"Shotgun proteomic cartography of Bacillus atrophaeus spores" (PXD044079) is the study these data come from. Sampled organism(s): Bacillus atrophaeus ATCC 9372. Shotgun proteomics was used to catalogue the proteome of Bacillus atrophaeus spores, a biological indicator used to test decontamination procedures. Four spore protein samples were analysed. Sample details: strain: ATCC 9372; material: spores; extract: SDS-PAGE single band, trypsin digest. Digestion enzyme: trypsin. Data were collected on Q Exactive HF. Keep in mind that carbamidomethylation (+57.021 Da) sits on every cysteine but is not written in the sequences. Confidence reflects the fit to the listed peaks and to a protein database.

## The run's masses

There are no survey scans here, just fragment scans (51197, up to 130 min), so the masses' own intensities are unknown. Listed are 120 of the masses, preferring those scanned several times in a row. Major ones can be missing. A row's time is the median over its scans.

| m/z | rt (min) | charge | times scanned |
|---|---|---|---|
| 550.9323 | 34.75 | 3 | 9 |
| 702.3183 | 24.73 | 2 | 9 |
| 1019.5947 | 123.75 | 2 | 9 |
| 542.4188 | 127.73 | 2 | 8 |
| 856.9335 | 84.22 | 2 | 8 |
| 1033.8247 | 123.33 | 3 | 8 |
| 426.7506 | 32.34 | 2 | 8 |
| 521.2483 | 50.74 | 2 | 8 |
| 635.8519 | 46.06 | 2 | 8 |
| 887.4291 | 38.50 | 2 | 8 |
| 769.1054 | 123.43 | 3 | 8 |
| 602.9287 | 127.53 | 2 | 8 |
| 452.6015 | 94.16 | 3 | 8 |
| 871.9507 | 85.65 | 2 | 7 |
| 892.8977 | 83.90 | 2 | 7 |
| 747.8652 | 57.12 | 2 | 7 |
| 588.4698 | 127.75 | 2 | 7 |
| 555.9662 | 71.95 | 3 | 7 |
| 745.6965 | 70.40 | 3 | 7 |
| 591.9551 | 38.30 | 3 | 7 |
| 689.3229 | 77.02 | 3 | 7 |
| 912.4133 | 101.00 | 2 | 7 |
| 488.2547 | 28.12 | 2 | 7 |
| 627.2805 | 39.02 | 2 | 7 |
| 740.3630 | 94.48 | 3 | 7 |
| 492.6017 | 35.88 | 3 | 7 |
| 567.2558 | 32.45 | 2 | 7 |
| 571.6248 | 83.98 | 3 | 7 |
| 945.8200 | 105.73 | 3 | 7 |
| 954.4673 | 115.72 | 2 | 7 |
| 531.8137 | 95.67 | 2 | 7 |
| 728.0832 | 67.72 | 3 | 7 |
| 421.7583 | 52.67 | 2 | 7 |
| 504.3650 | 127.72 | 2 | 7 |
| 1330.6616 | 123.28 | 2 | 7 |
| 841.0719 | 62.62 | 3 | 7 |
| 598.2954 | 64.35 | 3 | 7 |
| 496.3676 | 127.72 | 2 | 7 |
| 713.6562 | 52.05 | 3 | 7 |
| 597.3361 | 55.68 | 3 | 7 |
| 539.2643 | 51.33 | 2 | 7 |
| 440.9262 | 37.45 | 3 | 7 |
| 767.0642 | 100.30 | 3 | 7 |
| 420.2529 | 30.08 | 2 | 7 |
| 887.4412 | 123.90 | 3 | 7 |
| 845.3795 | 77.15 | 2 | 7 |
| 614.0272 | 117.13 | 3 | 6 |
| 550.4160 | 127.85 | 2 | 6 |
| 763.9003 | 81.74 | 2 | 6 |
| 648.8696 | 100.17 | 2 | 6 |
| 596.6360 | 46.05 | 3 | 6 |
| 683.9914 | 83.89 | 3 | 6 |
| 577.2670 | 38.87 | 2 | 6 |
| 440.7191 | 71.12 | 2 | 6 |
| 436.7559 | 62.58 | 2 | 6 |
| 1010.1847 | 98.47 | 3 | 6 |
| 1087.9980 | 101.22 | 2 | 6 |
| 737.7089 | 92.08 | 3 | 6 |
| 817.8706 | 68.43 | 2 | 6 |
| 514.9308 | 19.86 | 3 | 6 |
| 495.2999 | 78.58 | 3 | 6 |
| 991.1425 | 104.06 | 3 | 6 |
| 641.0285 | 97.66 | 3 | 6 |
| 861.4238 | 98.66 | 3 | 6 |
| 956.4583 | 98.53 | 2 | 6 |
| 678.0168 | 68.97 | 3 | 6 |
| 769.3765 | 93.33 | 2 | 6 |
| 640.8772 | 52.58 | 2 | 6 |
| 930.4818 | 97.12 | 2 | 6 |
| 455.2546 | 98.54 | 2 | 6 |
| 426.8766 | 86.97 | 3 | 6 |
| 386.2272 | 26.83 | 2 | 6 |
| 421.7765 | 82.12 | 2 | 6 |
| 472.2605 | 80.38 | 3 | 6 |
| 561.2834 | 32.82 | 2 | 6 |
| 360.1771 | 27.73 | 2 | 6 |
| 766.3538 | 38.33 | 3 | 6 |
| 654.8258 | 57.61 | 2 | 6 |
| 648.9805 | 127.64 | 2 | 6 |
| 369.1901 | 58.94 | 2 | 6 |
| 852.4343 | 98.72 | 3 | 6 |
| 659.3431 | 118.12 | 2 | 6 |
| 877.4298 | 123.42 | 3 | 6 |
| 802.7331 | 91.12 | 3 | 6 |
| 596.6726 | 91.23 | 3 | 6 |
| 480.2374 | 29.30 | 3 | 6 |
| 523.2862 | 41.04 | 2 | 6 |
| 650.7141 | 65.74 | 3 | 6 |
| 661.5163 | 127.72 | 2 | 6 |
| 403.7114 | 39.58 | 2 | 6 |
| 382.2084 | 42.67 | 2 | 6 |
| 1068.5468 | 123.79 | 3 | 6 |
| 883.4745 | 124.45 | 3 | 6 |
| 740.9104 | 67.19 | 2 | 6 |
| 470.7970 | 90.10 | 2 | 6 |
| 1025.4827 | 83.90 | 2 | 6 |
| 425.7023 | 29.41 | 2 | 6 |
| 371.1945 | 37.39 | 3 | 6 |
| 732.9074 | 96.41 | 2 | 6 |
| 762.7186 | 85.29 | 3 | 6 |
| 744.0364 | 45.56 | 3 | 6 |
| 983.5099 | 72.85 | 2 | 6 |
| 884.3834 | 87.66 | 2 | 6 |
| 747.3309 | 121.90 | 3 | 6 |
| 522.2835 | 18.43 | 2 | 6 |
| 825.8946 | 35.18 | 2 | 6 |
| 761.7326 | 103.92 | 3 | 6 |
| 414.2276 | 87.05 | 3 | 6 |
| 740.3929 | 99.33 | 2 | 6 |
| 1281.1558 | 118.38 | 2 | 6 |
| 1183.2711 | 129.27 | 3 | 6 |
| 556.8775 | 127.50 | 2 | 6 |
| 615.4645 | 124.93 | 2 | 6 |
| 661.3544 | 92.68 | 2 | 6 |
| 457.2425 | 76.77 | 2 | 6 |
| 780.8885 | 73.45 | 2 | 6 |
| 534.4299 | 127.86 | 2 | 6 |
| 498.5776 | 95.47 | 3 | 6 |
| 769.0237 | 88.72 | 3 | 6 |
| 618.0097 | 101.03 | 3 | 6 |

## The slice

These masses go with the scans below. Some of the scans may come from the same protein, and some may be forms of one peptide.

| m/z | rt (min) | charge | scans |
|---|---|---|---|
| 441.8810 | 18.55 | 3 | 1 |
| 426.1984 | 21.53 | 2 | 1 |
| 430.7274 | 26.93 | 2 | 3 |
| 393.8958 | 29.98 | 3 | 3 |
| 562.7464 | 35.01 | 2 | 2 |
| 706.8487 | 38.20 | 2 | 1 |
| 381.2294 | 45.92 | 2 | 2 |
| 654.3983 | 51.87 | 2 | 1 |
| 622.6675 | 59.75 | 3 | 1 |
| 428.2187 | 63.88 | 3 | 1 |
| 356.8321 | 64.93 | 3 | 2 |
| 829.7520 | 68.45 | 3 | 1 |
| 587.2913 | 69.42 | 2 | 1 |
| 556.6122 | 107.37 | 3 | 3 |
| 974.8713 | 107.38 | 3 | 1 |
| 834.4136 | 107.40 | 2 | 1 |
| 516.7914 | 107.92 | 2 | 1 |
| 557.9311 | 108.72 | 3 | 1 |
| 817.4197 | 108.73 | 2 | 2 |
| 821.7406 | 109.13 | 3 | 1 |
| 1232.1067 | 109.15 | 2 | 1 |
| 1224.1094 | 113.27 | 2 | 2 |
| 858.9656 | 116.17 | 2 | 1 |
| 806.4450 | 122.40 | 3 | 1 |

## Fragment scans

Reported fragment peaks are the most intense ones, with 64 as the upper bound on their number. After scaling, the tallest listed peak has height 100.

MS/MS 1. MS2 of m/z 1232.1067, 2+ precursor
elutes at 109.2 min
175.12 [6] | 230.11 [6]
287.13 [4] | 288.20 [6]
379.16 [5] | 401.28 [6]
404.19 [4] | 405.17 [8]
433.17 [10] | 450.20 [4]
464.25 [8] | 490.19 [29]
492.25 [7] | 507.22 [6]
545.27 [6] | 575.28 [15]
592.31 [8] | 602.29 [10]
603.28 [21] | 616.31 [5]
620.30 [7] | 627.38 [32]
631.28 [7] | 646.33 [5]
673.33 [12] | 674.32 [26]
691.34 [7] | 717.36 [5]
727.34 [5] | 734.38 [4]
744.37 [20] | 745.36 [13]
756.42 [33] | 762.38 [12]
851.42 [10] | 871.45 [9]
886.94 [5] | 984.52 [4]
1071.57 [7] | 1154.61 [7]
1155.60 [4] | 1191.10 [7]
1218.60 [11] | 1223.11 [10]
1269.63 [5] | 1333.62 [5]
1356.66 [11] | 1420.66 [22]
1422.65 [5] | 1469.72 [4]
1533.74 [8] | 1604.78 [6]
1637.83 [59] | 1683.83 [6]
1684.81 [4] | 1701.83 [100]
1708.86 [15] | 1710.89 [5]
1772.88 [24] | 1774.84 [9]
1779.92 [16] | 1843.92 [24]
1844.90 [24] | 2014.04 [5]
Assigned peaks:
175.12 → y1 +R
288.20 → y2 +I
401.28 → y3 +I
627.38 → y5 +PE
756.42 → y6 +E
871.45 → y7 +D
1071.57 → y9 +SL
1218.60 → y10 +M[+15.9949]
1333.62 → y11 +D
1420.66 → y12 +S
1533.74 → y13 +L
1604.78 → y14 +A
1701.83 → y15 +P
851.42 → y15(2+)
1772.88 → y16 +A
886.94 → y16(2+)
1843.92 → y17 +A
230.11 → b2 +QT
287.13 → b3 +G
450.20 → b4 +Y
507.22 → b5 +G
620.30 → b6 +I
691.34 → b7 +A
762.38 → b8 +A
1154.61 → y10-CH4SO
1269.63 → y11-CH4SO
1356.66 → y12-CH4SO
1637.83 → y15-CH4SO
1683.83 → y15-H2O
1684.81 → y15-NH3
1708.86 → y16-CH4SO
1779.92 → y17-CH4SO
433.17 → b4-NH3
490.19 → b5-NH3
602.29 → b6-H2O
603.28 → b6-NH3
673.33 → b7-H2O
674.32 → b7-NH3
744.37 → b8-H2O
745.36 → b8-NH3
592.31 → a6
734.38 → a8
1223.11 → p-H2O(2+)
379.16 → internal TGYG
Suggested sequence: QTGYGIAAPALSDM[+15.9949]SLDEPEIIR
Chance of being right: 99%
Could also be: n/a
Protein: Stage IV sporulation protein A (BATR1942_09270, A0ABM5LYL6)

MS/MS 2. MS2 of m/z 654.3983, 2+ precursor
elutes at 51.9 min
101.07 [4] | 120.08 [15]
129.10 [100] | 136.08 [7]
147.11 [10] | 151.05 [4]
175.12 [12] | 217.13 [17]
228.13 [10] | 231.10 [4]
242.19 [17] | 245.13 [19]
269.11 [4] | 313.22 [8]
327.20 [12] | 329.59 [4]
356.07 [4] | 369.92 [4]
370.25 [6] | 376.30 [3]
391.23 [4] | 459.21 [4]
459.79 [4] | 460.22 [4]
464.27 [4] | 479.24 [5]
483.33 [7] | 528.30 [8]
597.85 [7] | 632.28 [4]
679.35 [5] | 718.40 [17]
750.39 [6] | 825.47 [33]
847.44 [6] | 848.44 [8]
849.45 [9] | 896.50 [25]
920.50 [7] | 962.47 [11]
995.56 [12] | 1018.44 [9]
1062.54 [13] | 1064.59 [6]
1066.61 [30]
Assigned peaks:
147.11 → y1 +K
391.23 → y3 +MI
528.30 → y4 +H
825.47 → y7 +PSI
896.50 → y8 +A
995.56 → y9 +V
1066.61 → y10 +A
597.85 → y11(2+) +K
242.19 → b2 +LK
313.22 → b3 +A
483.33 → b5 +VA
129.10 → y1-H2O
370.25 → internal KAVA
Suggested sequence: LKAVAPSIHMIK
Chance of being right: 99%
Could also be: n/a
Protein: Stage IV sporulation protein A (BATR1942_09270, A0ABM5LYL6)

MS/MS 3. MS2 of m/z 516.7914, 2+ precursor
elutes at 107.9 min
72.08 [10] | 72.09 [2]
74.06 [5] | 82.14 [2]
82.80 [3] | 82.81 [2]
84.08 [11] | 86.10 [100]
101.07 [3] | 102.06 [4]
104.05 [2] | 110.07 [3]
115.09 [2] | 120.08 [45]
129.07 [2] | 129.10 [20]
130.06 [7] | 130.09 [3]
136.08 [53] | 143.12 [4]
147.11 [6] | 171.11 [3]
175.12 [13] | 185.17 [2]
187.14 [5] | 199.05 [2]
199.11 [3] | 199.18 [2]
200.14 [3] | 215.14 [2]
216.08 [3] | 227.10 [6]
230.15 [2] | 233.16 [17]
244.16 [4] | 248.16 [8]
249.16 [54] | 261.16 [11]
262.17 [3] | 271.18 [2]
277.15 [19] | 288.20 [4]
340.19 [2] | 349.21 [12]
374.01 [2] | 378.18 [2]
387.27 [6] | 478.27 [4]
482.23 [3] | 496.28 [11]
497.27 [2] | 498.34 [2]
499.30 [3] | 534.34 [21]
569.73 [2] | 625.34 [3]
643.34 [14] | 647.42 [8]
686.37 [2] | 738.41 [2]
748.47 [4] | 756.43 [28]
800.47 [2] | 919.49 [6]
Assigned peaks:
147.11 → y1 +K
248.16 → y2 +T
349.21 → y3 +T
496.28 → y4 +F
643.34 → y5 +F
756.43 → y6 +L
919.49 → y7 +Y
277.15 → b2 +LY
129.10 → y1-H2O
130.09 → y1-NH3
230.15 → y2-H2O
625.34 → y5-H2O
738.41 → y6-H2O
249.16 → a2
233.16 → internal LF-CO
261.16 → internal LF
74.06 → immonium T
84.08 → immonium K-NH3
86.10 → immonium L/I
120.08 → immonium F
136.08 → immonium Y
Suggested sequence: LYLFFTTK
Chance of being right: 99%
Could also be: n/a
Protein: DNA gyrase subunit A (gyrA, A0ABM5M3A3)

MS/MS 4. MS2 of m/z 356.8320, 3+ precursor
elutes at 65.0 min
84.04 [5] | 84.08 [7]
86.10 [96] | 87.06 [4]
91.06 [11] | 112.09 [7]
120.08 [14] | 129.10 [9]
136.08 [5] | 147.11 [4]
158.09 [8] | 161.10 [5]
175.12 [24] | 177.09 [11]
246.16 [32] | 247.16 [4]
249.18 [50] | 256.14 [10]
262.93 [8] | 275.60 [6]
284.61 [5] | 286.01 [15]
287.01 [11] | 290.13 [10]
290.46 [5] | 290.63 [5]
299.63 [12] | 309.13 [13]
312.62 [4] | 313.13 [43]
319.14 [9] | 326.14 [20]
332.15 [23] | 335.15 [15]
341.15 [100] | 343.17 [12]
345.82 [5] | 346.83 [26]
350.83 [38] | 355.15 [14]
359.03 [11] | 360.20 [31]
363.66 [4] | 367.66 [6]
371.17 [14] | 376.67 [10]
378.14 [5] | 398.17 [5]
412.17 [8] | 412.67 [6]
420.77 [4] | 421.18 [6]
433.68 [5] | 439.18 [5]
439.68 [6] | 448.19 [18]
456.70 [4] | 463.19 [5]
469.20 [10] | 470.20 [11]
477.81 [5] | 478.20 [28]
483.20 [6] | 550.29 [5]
Assigned peaks:
175.12 → y1 +R
246.16 → y2 +A
360.20 → y3 +N
312.62 → y5(2+) +PE[+37.9469]
378.14 → y6(2+) +M
478.20 → y8(2+) +SL
319.14 → y8(3+)
158.09 → y1-NH3
343.17 → y3-NH3
469.20 → y8-H2O(2+)
350.83 → p-H2O(3+)
86.10 → immonium L/I
87.06 → immonium N
112.09 → immonium R-NH3
Suggested sequence: LSLMPENAR and a calcium ion in place of two protons (+37.947 Da), position not fixed by the fragments
Chance of being right: 90%
Could also be: n/a
Protein: Stage IV sporulation protein A (BATR1942_09270, A0ABM5LYL6)

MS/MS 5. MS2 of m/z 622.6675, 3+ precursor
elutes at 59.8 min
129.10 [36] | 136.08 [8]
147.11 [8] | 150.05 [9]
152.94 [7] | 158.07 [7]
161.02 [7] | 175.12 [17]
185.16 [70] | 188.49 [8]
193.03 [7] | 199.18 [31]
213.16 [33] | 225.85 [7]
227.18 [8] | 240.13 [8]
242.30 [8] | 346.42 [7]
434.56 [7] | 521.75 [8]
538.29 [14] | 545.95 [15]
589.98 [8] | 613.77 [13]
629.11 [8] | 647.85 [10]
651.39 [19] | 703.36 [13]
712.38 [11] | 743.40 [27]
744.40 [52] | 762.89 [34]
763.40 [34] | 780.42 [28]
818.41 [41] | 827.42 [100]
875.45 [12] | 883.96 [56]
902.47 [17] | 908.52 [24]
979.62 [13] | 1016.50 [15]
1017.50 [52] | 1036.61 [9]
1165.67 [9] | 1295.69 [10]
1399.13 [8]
Assigned peaks:
175.12 → y1 +R
538.29 → y4 +YSL
651.39 → y5 +L
780.42 → y6 +E
908.52 → y7 +K
1036.61 → y8 +K
1165.67 → y9 +E
647.85 → y10(2+) +E
712.38 → y11(2+) +E
762.89 → y12(2+) +T
827.42 → y13(2+) +E
883.96 → y14(2+) +L
213.16 → b2 +VL
763.40 → y6-NH3
703.36 → y11-H2O(2+)
818.41 → y13-H2O(2+)
875.45 → y14-NH3(2+)
185.16 → a2
136.08 → immonium Y
Suggested sequence: VLETEEEKKELYSLR
Chance of being right: 99%
Could also be: n/a
Protein: N-acyl amino acid synthase FeeM catalytic core domain-containing protein (BATR1942_00910, A0ABN3Z935)

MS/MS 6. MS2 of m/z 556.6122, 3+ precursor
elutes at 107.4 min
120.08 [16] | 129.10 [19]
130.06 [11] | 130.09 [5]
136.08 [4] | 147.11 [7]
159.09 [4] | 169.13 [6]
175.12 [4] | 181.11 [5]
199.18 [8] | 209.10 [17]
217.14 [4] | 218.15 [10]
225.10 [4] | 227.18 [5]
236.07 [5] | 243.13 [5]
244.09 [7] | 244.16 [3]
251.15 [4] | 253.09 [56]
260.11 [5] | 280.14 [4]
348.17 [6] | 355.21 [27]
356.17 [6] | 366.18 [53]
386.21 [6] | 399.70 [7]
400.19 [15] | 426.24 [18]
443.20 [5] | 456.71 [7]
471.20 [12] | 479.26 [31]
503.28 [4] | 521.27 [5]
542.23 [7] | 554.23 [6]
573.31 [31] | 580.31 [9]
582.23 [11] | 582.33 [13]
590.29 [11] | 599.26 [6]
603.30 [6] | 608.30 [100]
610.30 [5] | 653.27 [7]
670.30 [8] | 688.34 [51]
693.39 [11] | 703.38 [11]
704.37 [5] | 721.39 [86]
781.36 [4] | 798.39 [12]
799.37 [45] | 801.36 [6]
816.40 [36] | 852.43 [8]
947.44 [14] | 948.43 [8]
Assigned peaks:
147.11 → y1 +K
218.15 → y2 +A
355.21 → y3 +H
426.24 → y4 +A
573.31 → y5 +F
688.34 → y6 +D
816.40 → y7 +Q
947.44 → y8 +M
253.09 → b2 +DH
366.18 → b3 +L
479.26 → b4 +L
608.30 → b5 +E
721.39 → b6 +L
852.43 → b7 +M
129.10 → y1-H2O
130.09 → y1-NH3
798.39 → y7-H2O
799.37 → y7-NH3
399.70 → y7-H2O(2+)
400.19 → y7-NH3(2+)
348.17 → b3-H2O
590.29 → b5-H2O
703.38 → b6-H2O
225.10 → a2
580.31 → a5
693.39 → a6
181.11 → internal AH-CO
199.18 → internal LL-CO
209.10 → internal AH
227.18 → internal LL
243.13 → internal LE
244.09 → internal QD
251.15 → internal HL
260.11 → internal MQ
280.14 → internal AHA
356.17 → internal FAH
471.20 → internal DFAH
120.08 → immonium F
Suggested sequence: DHLLELMQDFAHAK
Chance of being right: 99%
Could also be: n/a
Protein: Stage IV sporulation protein A (BATR1942_09270, A0ABM5LYL6)

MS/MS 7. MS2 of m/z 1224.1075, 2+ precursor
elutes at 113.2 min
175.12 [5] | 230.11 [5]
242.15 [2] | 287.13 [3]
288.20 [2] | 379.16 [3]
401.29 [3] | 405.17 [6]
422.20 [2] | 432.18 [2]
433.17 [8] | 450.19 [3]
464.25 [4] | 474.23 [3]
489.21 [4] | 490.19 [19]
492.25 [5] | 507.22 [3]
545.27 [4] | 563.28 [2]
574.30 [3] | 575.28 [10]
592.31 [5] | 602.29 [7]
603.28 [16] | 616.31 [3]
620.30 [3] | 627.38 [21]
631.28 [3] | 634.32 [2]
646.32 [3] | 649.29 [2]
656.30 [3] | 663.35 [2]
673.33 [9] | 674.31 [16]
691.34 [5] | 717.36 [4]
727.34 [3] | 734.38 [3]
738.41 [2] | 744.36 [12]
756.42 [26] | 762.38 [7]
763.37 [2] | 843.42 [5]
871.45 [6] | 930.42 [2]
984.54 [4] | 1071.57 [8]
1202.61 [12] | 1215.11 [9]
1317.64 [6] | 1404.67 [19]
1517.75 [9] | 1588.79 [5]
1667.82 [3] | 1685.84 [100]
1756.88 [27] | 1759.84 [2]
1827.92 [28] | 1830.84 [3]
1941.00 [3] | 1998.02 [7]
Compared with scan 1, this peptide measures about 16.00 Da lighter. Shared peaks include that scan's b8, y1, y2, y3, y5, y6, y7 and y9. Moved by the same mass: that scan's y10 to 1202.61, y11 to 1317.64, y12 to 1404.67, y13 to 1517.75, y14 to 1588.79.
Assigned peaks:
175.12 → y1 +R
288.20 → y2 +I
401.29 → y3 +I
627.38 → y5 +PE
756.42 → y6 +E
871.45 → y7 +D
984.54 → y8 +L
1071.57 → y9 +S
1202.61 → y10 +M
1317.64 → y11 +D
1404.67 → y12 +S
1517.75 → y13 +L
1588.79 → y14 +A
1685.84 → y15 +P
843.42 → y15(2+)
1756.88 → y16 +A
1827.92 → y17 +A
1941.00 → y18 +I
1998.02 → y19 +G
230.11 → b2 +QT
287.13 → b3 +G
450.19 → b4 +Y
507.22 → b5 +G
620.30 → b6 +I
691.34 → b7 +A
762.38 → b8 +A
738.41 → y6-H2O
1667.82 → y15-H2O
432.18 → b4-H2O
433.17 → b4-NH3
489.21 → b5-H2O
490.19 → b5-NH3
602.29 → b6-H2O
603.28 → b6-NH3
673.33 → b7-H2O
674.31 → b7-NH3
744.36 → b8-H2O
592.31 → a6
663.35 → a7
734.38 → a8
1215.11 → p-H2O(2+)
242.15 → internal GIA
379.16 → internal TGYG
Suggested sequence: QTGYGIAAPALSDMSLDEPEIIR
Chance of being right: 99%
Could also be: n/a
Protein: Stage IV sporulation protein A (BATR1942_09270, A0ABM5LYL6)

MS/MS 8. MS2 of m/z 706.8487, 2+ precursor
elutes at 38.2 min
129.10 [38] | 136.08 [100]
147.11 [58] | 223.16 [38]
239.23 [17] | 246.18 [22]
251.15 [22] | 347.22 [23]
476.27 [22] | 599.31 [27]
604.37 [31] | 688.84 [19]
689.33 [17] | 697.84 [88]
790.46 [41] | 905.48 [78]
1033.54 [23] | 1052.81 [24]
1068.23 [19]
Assigned peaks:
147.11 → y1 +K
246.18 → y2 +V
347.22 → y3 +T
476.27 → y4 +E
604.37 → y5 +K
790.46 → y7 +SV
905.48 → y8 +D
1033.54 → y9 +Q
129.10 → y1-H2O
697.84 → p-H2O(2+)
136.08 → immonium Y
Suggested sequence: ESYQDSVKETVK
Chance of being right: 99%
Could also be: n/a
Protein: Stage IV sporulation protein A (BATR1942_09270, A0ABM5LYL6)

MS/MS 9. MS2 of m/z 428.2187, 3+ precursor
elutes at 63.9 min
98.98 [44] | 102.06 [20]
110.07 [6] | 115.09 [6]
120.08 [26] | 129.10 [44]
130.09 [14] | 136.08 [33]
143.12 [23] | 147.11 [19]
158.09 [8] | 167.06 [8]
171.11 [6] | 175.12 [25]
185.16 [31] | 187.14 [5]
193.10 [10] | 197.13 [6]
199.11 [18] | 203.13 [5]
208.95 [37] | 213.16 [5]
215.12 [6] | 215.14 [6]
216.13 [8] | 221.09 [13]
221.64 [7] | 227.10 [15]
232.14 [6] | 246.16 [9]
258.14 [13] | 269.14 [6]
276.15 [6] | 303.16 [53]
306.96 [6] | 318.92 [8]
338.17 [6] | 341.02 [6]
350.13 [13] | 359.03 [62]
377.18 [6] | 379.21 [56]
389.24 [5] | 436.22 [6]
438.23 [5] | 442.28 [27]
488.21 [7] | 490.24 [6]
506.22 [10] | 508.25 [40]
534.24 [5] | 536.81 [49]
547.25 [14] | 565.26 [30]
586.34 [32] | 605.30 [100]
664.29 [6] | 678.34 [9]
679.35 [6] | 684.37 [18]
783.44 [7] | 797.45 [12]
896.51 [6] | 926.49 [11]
Assigned peaks:
175.12 → y1 +R
232.14 → y2 +G
379.21 → y3 +F
508.25 → y4 +E
605.30 → y5 +P
303.16 → y5(2+)
216.13 → b2 +SK
436.22 → b4 +GY
565.26 → b5 +E
678.34 → b6 +I
158.09 → y1-NH3
215.12 → y2-NH3
490.24 → y4-H2O
199.11 → b2-NH3
547.25 → b5-H2O
350.13 → internal GYE
102.06 → immonium E
120.08 → immonium F
136.08 → immonium Y
Suggested sequence: SKGYEIPEFGR
Chance of being right: 99%
Could also be: n/a
Protein: DNA gyrase subunit A (gyrA, A0ABM5M3A3)

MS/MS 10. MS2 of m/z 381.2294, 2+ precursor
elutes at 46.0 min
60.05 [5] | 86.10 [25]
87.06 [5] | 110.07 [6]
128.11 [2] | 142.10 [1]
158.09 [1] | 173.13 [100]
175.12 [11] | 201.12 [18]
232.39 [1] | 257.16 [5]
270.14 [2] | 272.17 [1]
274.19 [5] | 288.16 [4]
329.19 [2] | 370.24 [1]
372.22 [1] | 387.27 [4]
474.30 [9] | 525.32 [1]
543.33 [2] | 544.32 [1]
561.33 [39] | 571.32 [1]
Assigned peaks:
175.12 → y1 +R
274.19 → y2 +V
387.27 → y3 +I
474.30 → y4 +S
561.33 → y5 +S
201.12 → b2 +SL
288.16 → b3 +S
158.09 → y1-NH3
257.16 → y2-NH3
370.24 → y3-NH3
543.33 → y5-H2O
272.17 → y5-H2O(2+)
270.14 → b3-H2O
60.05 → a1
173.13 → a2
372.22 → p-H2O(2+)
86.10 → immonium L/I
Suggested sequence: SLSSIVR
Chance of being right: 99%
Could also be: n/a
Protein: Stage IV sporulation protein A (BATR1942_09270, A0ABM5LYL6)

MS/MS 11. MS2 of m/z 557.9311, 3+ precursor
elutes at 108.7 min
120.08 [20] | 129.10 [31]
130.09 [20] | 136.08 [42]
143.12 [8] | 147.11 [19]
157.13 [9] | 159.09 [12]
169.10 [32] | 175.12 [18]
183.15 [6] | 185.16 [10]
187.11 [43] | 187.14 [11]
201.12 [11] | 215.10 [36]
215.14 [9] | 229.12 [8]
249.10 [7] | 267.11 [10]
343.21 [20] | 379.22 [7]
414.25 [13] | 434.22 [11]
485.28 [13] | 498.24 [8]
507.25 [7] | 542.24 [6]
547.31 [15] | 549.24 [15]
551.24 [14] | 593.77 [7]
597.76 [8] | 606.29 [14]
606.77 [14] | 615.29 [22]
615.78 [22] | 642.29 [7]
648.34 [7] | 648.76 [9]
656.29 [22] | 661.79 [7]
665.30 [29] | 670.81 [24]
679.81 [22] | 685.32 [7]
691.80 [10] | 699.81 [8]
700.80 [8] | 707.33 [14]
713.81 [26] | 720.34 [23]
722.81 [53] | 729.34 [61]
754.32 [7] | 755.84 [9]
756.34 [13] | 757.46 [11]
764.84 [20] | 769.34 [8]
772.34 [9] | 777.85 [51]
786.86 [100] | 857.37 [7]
Assigned peaks:
147.11 → y1 +K
434.22 → y4 +GTE
547.31 → y5 +I
379.22 → y7(2+) +PI
615.29 → y11(2+)
679.81 → y12(2+) +E
729.34 → y13(2+) +V
786.86 → y14(2+) +D
215.10 → b2 +VD
129.10 → y1-H2O
130.09 → y1-NH3
606.29 → y11-H2O(2+)
670.81 → y12-H2O(2+)
720.34 → y13-H2O(2+)
777.85 → y14-H2O(2+)
187.11 → a2
169.10 → internal AP
201.12 → internal VE-CO
229.12 → internal VE
120.08 → immonium F
Suggested sequence: VDVESEFAPIIGTEK with a calcium ion in place of two protons (+37.947 Da); the site is not settled
Chance of being right: 90%
Could also be: n/a
Protein: Stage IV sporulation protein A (BATR1942_09270, A0ABM5LYL6)

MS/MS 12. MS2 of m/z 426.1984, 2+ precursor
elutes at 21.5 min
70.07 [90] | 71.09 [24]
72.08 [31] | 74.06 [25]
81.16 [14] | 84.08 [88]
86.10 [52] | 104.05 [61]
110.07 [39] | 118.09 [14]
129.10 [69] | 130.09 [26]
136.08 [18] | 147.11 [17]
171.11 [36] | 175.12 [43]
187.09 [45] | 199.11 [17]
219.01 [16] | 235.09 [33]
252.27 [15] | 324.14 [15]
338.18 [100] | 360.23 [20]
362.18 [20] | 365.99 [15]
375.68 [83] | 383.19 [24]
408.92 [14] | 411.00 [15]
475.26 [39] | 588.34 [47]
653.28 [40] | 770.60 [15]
Assigned peaks:
175.12 → y1 +R
338.18 → y2 +Y
653.28 → y5 +AED
375.68 → y6(2+) +P
199.11 → b2 +TP
74.06 → a1
171.11 → a2
70.07 → immonium P
136.08 → immonium Y
Suggested sequence: TPAEDYR
Chance of being right: 98%
Could also be: n/a
Protein: DNA gyrase subunit A (gyrA, A0ABM5M3A3)

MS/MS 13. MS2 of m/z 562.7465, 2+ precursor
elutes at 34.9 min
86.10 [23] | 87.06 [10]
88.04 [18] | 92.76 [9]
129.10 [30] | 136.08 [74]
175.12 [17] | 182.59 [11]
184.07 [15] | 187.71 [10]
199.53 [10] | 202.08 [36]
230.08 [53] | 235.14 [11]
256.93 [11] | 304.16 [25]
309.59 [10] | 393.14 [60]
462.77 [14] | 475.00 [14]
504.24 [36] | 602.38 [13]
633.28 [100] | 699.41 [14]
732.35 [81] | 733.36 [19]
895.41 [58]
Assigned peaks:
175.12 → y1 +R
304.16 → y2 +E
504.24 → y4 +AE
633.28 → y5 +E
732.35 → y6 +V
895.41 → y7 +Y
230.08 → b2 +ND
393.14 → b3 +Y
87.06 → a1
202.08 → a2
88.04 → immonium D
136.08 → immonium Y
Suggested sequence: NDYVEAEER
Chance of being right: 99%
Could also be: n/a
Protein: Stage IV sporulation protein A (BATR1942_09270, A0ABM5LYL6)

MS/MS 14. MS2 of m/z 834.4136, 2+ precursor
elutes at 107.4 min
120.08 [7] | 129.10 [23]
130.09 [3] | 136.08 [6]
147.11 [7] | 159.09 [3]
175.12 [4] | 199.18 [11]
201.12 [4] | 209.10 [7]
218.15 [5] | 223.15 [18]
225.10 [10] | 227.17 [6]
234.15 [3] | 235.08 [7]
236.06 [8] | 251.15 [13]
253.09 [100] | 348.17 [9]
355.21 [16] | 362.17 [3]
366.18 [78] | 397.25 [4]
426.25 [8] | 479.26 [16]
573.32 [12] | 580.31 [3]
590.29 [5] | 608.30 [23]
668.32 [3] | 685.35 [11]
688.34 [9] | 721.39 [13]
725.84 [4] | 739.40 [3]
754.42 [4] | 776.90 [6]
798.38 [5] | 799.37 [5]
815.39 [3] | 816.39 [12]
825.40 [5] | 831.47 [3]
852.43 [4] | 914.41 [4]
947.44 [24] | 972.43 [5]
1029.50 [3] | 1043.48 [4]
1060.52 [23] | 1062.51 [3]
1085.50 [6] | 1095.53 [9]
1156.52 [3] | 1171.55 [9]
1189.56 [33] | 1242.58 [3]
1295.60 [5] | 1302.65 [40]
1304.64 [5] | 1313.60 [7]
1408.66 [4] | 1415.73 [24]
Same neutral mass as scan 6, in a different charge state and at about the same time. The peaks in common include that scan's y1, y2, y3, y4, y5, y6, y7 and y8.
Assigned peaks:
147.11 → y1 +K
218.15 → y2 +A
355.21 → y3 +H
426.25 → y4 +A
573.32 → y5 +F
688.34 → y6 +D
816.39 → y7 +Q
947.44 → y8 +M
1060.52 → y9 +L
1189.56 → y10 +E
1302.65 → y11 +L
1415.73 → y12 +L
776.90 → y13(2+) +H
253.09 → b2 +DH
366.18 → b3 +L
479.26 → b4 +L
608.30 → b5 +E
721.39 → b6 +L
852.43 → b7 +M
1095.53 → b9 +QD
1242.58 → b10 +F
1313.60 → b11 +A
725.84 → b12(2+) +H
129.10 → y1-H2O
130.09 → y1-NH3
201.12 → y2-NH3
798.38 → y7-H2O
799.37 → y7-NH3
1171.55 → y10-H2O
235.08 → b2-H2O
348.17 → b3-H2O
590.29 → b5-H2O
1295.60 → b11-H2O
225.10 → a2
580.31 → a5
825.40 → p-H2O(2+)
199.18 → internal LL-CO
209.10 → internal AH
223.15 → internal HL-CO
227.17 → internal LL
251.15 → internal HL
120.08 → immonium F
Suggested sequence: DHLLELMQDFAHAK
Chance of being right: 99%
Could also be: n/a
Protein: Stage IV sporulation protein A (BATR1942_09270, A0ABM5LYL6)

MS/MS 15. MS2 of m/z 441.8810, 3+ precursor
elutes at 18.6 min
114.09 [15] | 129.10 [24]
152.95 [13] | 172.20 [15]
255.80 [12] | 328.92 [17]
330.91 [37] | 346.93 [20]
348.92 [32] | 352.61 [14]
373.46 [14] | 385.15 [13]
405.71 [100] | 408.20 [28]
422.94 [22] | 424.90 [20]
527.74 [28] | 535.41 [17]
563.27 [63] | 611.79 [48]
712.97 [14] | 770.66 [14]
Assigned peaks:
405.71 → y6(2+)
527.74 → y8(2+) +ED
563.27 → y9(2+) +A
611.79 → y10(2+) +P
408.20 → y10(3+)
Suggested sequence: TPAEDYRTQSR
Chance of being right: 90%
Could also be: n/a
Protein: DNA gyrase subunit A (gyrA, A0ABM5M3A3)

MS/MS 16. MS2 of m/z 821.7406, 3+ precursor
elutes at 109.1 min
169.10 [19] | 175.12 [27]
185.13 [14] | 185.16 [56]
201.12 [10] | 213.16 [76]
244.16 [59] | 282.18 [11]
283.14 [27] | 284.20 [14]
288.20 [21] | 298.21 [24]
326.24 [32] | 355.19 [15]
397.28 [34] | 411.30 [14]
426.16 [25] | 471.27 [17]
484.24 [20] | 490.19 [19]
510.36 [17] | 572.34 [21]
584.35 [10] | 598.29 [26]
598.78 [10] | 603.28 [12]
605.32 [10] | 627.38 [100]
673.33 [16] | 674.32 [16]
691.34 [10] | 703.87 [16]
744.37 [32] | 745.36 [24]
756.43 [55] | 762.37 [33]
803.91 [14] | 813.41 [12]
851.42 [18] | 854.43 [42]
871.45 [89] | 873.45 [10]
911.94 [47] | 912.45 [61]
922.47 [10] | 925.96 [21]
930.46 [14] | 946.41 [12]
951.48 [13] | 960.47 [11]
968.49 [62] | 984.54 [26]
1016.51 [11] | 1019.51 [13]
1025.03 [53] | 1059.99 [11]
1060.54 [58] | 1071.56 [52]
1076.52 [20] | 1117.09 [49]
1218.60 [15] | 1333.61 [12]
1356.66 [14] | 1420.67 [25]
Same neutral mass as scan 1, at another charge and at about the same time. Shared peaks include that scan's y5, y6, y7, y9, y10, y11, y12 and y15(2+).
Assigned peaks:
175.12 → y1 +R
288.20 → y2 +I
627.38 → y5 +PEI
756.43 → y6 +E
871.45 → y7 +D
984.54 → y8 +L
1071.56 → y9 +S
1218.60 → y10 +M[+15.9949]
1333.61 → y11 +D
1420.67 → y12 +S
851.42 → y15(2+) +PAL
922.47 → y17(2+) +AA
691.34 → b7
762.37 → b8 +A
930.46 → b10 +PA
854.43 → y7-NH3
1356.66 → y12-CH4SO
490.19 → b5-NH3
603.28 → b6-NH3
673.33 → b7-H2O
674.32 → b7-NH3
744.37 → b8-H2O
745.36 → b8-NH3
912.45 → b10-H2O
169.10 → internal AP
185.13 → internal IA
201.12 → internal LS
282.18 → internal PAL
484.24 → internal PALSD
Suggested sequence: QTGYGIAAPALSDM[+15.9949]SLDEPEIIR
Chance of being right: 99%
Could also be: n/a
Protein: Stage IV sporulation protein A (BATR1942_09270, A0ABM5LYL6)

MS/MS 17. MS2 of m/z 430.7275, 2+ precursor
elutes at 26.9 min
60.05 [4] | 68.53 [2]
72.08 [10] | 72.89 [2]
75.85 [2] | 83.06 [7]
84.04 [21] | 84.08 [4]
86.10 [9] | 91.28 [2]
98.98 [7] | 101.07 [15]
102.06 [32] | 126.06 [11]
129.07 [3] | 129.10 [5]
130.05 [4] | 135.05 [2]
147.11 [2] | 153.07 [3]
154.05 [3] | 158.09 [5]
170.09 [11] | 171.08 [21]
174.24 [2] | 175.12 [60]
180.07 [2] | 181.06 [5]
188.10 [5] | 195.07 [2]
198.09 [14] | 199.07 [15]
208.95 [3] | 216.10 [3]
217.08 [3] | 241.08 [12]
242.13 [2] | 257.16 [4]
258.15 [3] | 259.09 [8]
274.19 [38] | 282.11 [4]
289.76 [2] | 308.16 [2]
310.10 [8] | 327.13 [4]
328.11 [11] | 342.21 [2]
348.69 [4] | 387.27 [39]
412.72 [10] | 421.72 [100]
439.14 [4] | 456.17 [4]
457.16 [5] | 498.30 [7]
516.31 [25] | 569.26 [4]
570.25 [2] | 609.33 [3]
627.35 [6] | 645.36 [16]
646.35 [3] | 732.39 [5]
Assigned peaks:
175.12 → y1 +R
274.19 → y2 +V
387.27 → y3 +L
516.31 → y4 +E
645.36 → y5 +E
732.39 → y6 +S
216.10 → b2 +QS
158.09 → y1-NH3
257.16 → y2-NH3
498.30 → y4-H2O
627.35 → y5-H2O
198.09 → b2-H2O
199.07 → b2-NH3
327.13 → b3-H2O
328.11 → b3-NH3
456.17 → b4-H2O
457.16 → b4-NH3
569.26 → b5-H2O
101.07 → a1
188.10 → a2
421.72 → p-H2O(2+)
217.08 → internal SE
241.08 → internal EE-H2O
259.09 → internal EE
60.05 → immonium S
72.08 → immonium V
84.04 → immonium E-H2O
86.10 → immonium L/I
102.06 → immonium E
Suggested sequence: QSEELVR
Chance of being right: 99%
Could also be: n/a
Protein: Stage IV sporulation protein A (BATR1942_09270, A0ABM5LYL6)

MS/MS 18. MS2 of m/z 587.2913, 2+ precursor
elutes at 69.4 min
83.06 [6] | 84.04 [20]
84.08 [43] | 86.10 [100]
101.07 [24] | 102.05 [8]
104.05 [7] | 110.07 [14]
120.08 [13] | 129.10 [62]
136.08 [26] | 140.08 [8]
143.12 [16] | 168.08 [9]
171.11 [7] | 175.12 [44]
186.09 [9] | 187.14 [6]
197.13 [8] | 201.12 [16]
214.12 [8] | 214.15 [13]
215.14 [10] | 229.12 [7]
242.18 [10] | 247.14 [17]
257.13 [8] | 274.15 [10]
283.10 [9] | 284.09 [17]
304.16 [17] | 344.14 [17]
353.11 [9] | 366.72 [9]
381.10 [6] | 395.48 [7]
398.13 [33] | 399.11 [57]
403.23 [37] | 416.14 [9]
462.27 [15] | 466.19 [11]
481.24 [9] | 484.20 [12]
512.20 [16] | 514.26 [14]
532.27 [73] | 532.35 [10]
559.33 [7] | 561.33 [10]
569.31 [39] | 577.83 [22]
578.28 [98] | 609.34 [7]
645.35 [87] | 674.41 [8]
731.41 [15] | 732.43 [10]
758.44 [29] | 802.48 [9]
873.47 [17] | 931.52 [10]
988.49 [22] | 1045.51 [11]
Assigned peaks:
175.12 → y1 +R
304.16 → y2 +E
403.23 → y3 +V
532.27 → y4 +E
645.35 → y5 +L
758.44 → y6 +L
873.47 → y7 +D
988.49 → y8 +D
1045.51 → y9 +G
186.09 → b2 +QG
416.14 → b4 +DD
514.26 → y4-H2O
168.08 → b2-H2O
283.10 → b3-H2O
284.09 → b3-NH3
398.13 → b4-H2O
399.11 → b4-NH3
512.20 → b5-NH3
101.07 → a1
578.28 → p-H2O(2+)
201.12 → internal DL-CO
229.12 → internal DL
344.14 → internal DDL
84.04 → immonium E-H2O
86.10 → immonium L/I
102.05 → immonium E
Suggested sequence: QGDDLLEVER
Chance of being right: 99%
Could also be: n/a
Protein: N-acyl amino acid synthase FeeM catalytic core domain-containing protein (BATR1942_00910, A0ABN3Z935)
Probable co-eluting peptide: QLEQLVTVSR/2 at m/z 586.83, with y4 462.27, y5 561.33, y6 674.41, y7 802.48, y8 931.52

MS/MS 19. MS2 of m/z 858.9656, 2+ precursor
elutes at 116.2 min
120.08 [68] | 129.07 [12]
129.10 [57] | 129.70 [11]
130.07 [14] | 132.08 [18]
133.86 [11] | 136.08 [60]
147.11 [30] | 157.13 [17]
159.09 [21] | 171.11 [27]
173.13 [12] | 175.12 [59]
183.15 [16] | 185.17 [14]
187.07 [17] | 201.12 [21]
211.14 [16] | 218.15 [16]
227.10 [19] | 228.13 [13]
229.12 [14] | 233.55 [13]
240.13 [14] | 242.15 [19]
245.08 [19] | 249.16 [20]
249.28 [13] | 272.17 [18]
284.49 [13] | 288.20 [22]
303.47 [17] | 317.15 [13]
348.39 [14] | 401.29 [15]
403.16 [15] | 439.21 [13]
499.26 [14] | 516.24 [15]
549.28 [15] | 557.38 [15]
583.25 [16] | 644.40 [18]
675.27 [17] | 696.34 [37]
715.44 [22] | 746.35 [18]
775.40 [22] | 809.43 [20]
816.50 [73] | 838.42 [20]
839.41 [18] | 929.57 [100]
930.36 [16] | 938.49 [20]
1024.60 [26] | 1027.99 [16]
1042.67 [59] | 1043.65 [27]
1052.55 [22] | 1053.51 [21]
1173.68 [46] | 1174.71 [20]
Assigned peaks:
175.12 → y1 +R
288.20 → y2 +I
401.29 → y3 +L
557.38 → y5 +GV
644.40 → y6 +S
715.44 → y7 +A
816.50 → y8 +T
929.57 → y9 +I
1042.67 → y10 +I
1173.68 → y11 +M
187.07 → b2 +GE
675.27 → b6
Suggested sequence: GEEDLMIITASGVLIR
Chance of being right: 99%
Could also be: n/a
Protein: DNA gyrase subunit A (gyrA, A0ABM5M3A3)

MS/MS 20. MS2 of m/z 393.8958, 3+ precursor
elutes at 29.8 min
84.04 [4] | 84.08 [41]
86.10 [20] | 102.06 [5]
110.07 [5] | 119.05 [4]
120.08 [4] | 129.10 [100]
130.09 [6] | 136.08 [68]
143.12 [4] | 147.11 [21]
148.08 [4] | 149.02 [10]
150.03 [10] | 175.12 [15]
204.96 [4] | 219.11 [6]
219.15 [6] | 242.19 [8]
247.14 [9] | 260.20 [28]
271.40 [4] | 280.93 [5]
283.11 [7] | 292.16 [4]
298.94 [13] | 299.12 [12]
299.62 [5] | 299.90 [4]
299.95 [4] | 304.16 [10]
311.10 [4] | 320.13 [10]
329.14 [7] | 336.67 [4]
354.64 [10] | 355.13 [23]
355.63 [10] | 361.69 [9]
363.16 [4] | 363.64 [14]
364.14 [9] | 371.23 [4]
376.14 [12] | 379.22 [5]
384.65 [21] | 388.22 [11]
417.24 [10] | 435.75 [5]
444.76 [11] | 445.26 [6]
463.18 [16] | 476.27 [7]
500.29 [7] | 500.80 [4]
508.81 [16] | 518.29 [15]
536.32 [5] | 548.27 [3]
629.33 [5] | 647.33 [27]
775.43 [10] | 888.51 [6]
Assigned peaks:
175.12 → y1 +R
304.16 → y2 +E
417.24 → y3 +L
518.29 → y4 +T
647.33 → y5 +E
775.43 → y6 +K
388.22 → y6(2+)
888.51 → y7 +L
444.76 → y7(2+)
508.81 → y8(2+) +K
292.16 → b2 +YK
629.33 → y5-H2O
379.22 → y6-H2O(2+)
435.75 → y7-H2O(2+)
371.23 → internal LKE
84.04 → immonium E-H2O
84.08 → immonium K-NH3
86.10 → immonium L/I
102.06 → immonium E
136.08 → immonium Y
Suggested sequence: YKLKETLER
Chance of being right: 99%
Could also be: n/a
Protein: Stage IV sporulation protein A (BATR1942_09270, A0ABM5LYL6)

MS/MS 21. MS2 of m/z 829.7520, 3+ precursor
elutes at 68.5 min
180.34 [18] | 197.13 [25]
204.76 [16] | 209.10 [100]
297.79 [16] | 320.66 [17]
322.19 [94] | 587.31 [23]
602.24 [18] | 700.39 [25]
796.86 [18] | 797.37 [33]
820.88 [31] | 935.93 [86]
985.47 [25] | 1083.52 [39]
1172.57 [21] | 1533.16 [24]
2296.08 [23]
Assigned peaks:
935.93 → y18(2+)
985.47 → y19(2+) +V
1083.52 → y21(2+) +PV
209.10 → b2 +AH
322.19 → b3 +I
587.31 → b12(2+)
2296.08 → b23-NH3
197.13 → internal PV
Suggested sequence: AHIPVVPGVSESQSDVHSACLAAR
Chance of being right: 60%
Could also be: n/a
Protein: biotin carboxylase (BATR1942_07175, A0ABM5LXE7), if the peptide is right

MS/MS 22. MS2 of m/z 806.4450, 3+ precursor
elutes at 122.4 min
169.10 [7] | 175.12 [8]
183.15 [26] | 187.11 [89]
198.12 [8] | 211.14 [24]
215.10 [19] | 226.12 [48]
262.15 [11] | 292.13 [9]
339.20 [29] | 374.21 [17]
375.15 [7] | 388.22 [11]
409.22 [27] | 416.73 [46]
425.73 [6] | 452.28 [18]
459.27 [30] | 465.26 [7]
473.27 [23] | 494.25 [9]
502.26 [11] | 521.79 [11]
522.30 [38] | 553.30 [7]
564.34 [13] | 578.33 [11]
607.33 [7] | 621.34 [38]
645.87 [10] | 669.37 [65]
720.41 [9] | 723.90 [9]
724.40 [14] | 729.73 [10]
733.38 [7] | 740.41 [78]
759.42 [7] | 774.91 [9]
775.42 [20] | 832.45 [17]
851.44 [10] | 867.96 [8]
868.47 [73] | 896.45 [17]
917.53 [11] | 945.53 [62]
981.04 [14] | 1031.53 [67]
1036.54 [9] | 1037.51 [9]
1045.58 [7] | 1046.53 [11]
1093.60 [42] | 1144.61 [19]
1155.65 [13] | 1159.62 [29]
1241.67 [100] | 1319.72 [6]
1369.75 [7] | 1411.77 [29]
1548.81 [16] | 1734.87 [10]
Assigned peaks: nothing assigned
Suggested sequence: no confident match

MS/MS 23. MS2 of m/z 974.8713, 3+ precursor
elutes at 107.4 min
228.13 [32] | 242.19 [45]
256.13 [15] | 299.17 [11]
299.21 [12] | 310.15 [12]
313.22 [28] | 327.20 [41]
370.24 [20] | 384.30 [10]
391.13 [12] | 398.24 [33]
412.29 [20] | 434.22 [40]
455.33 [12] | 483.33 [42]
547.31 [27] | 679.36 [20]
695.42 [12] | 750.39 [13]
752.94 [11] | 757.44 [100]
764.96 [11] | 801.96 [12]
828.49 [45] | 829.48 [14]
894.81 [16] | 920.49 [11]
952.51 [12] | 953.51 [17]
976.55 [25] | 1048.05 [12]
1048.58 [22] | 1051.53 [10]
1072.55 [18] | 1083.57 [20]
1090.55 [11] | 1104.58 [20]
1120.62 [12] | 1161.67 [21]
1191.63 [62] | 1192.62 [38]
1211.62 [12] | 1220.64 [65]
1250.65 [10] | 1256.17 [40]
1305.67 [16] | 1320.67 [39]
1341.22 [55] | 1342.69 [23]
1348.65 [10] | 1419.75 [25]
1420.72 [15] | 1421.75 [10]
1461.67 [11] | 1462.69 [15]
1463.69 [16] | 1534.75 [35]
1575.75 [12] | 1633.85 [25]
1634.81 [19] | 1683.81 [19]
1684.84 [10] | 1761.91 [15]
Against scan 2, the neutral mass is about 1614.81 Da heavier. Shared peaks include scan 2's b2, b3 and b5. Moved by the same mass: that scan's y1 to 1761.91 (y16 here).
Assigned peaks:
434.22 → y4
547.31 → y5 +I
757.44 → y7 +PI
828.49 → y8 +A
1104.58 → y10 +EF
1191.63 → y11 +S
1320.67 → y12 +E
1419.75 → y13 +V
1534.75 → y14 +D
1633.85 → y15 +V
1761.91 → y16 +K
1220.64 → y22(2+)
1256.17 → y23(2+) +A
1305.67 → y24(2+) +V
1341.22 → y25(2+) +A
242.19 → b2 +LK
313.22 → b3 +A
412.29 → b4 +V
483.33 → b5 +A
1048.58 → b10
1161.67 → b11 +I
801.96 → b15(2+)
1048.05 → b19(2+)
1083.57 → b20(2+) +A
1211.62 → y22-H2O(2+)
384.30 → a4
455.33 → a5
256.13 → internal APS
299.21 → internal KAV
370.24 → internal KAVA
679.36 → internal PSIHMI
Suggested sequence: LKAVAPSIHMIKVDVESEFAPIIGTEK
Chance of being right: 99%
Could also be: n/a
Protein: Stage IV sporulation protein A (BATR1942_09270, A0ABM5LYL6)

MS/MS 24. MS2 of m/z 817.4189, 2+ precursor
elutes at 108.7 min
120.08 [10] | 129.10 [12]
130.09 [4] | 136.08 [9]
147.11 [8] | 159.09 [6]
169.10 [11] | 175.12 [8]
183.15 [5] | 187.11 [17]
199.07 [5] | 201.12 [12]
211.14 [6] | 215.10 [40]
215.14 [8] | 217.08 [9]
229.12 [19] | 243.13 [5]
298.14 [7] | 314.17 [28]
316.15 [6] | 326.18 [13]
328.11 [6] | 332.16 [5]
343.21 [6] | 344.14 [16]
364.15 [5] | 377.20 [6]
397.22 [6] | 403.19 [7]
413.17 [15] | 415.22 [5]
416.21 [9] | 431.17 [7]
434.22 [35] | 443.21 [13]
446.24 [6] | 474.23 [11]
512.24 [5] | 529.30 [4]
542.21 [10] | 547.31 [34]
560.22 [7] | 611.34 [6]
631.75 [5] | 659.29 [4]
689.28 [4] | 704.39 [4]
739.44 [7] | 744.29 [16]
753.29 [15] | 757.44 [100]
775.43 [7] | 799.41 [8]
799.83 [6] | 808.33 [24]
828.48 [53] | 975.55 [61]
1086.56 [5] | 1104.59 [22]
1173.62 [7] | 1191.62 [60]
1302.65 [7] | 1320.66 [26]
Against scan 11, the neutral mass is about 37.95 Da lighter. Recurring here: that scan's b2, y1, y4 and y5.
Assigned peaks:
147.11 → y1 +K
377.20 → y3 +TE
434.22 → y4 +G
547.31 → y5 +I
757.44 → y7 +PI
828.48 → y8 +A
975.55 → y9 +F
1104.59 → y10 +E
1191.62 → y11 +S
1320.66 → y12 +E
215.10 → b2 +VD
314.17 → b3 +V
443.21 → b4 +E
659.29 → b6 +SE
129.10 → y1-H2O
130.09 → y1-NH3
416.21 → y4-H2O
529.30 → y5-H2O
1173.62 → y11-H2O
1302.65 → y12-H2O
512.24 → b5-H2O
187.11 → a2
415.22 → a4
169.10 → internal AP
183.15 → internal PI-CO
199.07 → internal ES-H2O
201.12 → internal VE-CO
211.14 → internal PI
217.08 → internal ES
229.12 → internal VE
298.14 → internal VES-H2O
316.15 → internal VES
344.14 → internal DVE
364.15 → internal SEF
431.17 → internal DVES
611.34 → internal PIIGTE
120.08 → immonium F
Suggested sequence: VDVESEFAPIIGTEK
Chance of being right: 99%
Could also be: n/a
Protein: Stage IV sporulation protein A (BATR1942_09270, A0ABM5LYL6)

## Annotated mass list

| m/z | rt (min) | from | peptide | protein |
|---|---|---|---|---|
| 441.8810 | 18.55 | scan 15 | TPAEDYRTQSR | gyrA |
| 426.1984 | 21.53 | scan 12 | TPAEDYR | gyrA |
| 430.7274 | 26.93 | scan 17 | QSEELVR | Stage IV sporulation protein A (A0ABM5LYL6) |
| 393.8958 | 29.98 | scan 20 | YKLKETLER | Stage IV sporulation protein A (A0ABM5LYL6) |
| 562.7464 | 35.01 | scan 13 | NDYVEAEER | Stage IV sporulation protein A (A0ABM5LYL6) |
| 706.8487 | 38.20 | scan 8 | ESYQDSVKETVK | Stage IV sporulation protein A (A0ABM5LYL6) |
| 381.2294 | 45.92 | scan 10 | SLSSIVR | Stage IV sporulation protein A (A0ABM5LYL6) |
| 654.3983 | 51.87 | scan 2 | LKAVAPSIHMIK | Stage IV sporulation protein A (A0ABM5LYL6) |
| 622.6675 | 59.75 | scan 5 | VLETEEEKKELYSLR | N-acyl amino acid synthase FeeM catalytic core domain-containing protein (A0ABN3Z935) |
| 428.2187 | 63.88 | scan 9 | SKGYEIPEFGR | gyrA |
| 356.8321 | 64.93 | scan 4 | LSLMPENAR with a calcium ion in place of two protons (+37.947 Da); the site is not settled | Stage IV sporulation protein A (A0ABM5LYL6) |
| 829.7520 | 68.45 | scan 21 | AHIPVVPGVSESQSDVHSACLAAR (uncertain) | biotin carboxylase (A0ABM5LXE7), if the peptide is right |
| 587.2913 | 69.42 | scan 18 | QGDDLLEVER | N-acyl amino acid synthase FeeM catalytic core domain-containing protein (A0ABN3Z935) |
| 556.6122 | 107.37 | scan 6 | DHLLELMQDFAHAK | Stage IV sporulation protein A (A0ABM5LYL6) |
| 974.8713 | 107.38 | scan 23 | LKAVAPSIHMIKVDVESEFAPIIGTEK | Stage IV sporulation protein A (A0ABM5LYL6) |
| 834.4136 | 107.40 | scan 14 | DHLLELMQDFAHAK | Stage IV sporulation protein A (A0ABM5LYL6) |
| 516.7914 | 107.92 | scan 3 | LYLFFTTK | gyrA |
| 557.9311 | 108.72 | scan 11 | VDVESEFAPIIGTEK and a calcium ion in place of two protons (+37.947 Da), position not fixed by the fragments | Stage IV sporulation protein A (A0ABM5LYL6) |
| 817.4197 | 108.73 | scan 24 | VDVESEFAPIIGTEK | Stage IV sporulation protein A (A0ABM5LYL6) |
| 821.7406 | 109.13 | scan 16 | QTGYGIAAPALSDM[+15.9949]SLDEPEIIR | Stage IV sporulation protein A (A0ABM5LYL6) |
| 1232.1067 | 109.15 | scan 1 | QTGYGIAAPALSDM[+15.9949]SLDEPEIIR | Stage IV sporulation protein A (A0ABM5LYL6) |
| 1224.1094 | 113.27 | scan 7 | QTGYGIAAPALSDMSLDEPEIIR | Stage IV sporulation protein A (A0ABM5LYL6) |
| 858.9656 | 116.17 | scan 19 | GEEDLMIITASGVLIR | gyrA |
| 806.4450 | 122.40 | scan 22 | not assigned | - |

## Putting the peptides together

- Scans 1, 2, 4, 6, 7, 8, 10, 11, 13, 14, 16, 17, 20, 23 and 24: 11 peptides of Stage IV sporulation protein A (BATR1942_09270, A0ABM5LYL6). These scans cover residues 163-171, 260-271, 334-347, 362-384, 393-426, 448-454 and 461-478 of its 492 residues.
- Scans 3, 9, 12, 15 and 19: 5 peptides of DNA gyrase subunit A (gyrA, A0ABM5M3A3). These scans cover residues 569-579, 611-618, 723-733 and 758-773 of its 821 residues.
- Scans 5 and 18: 2 peptides of N-acyl amino acid synthase FeeM catalytic core domain-containing protein (BATR1942_00910, A0ABN3Z935). These scans cover residues 6-20 and 70-79 of its 187 residues.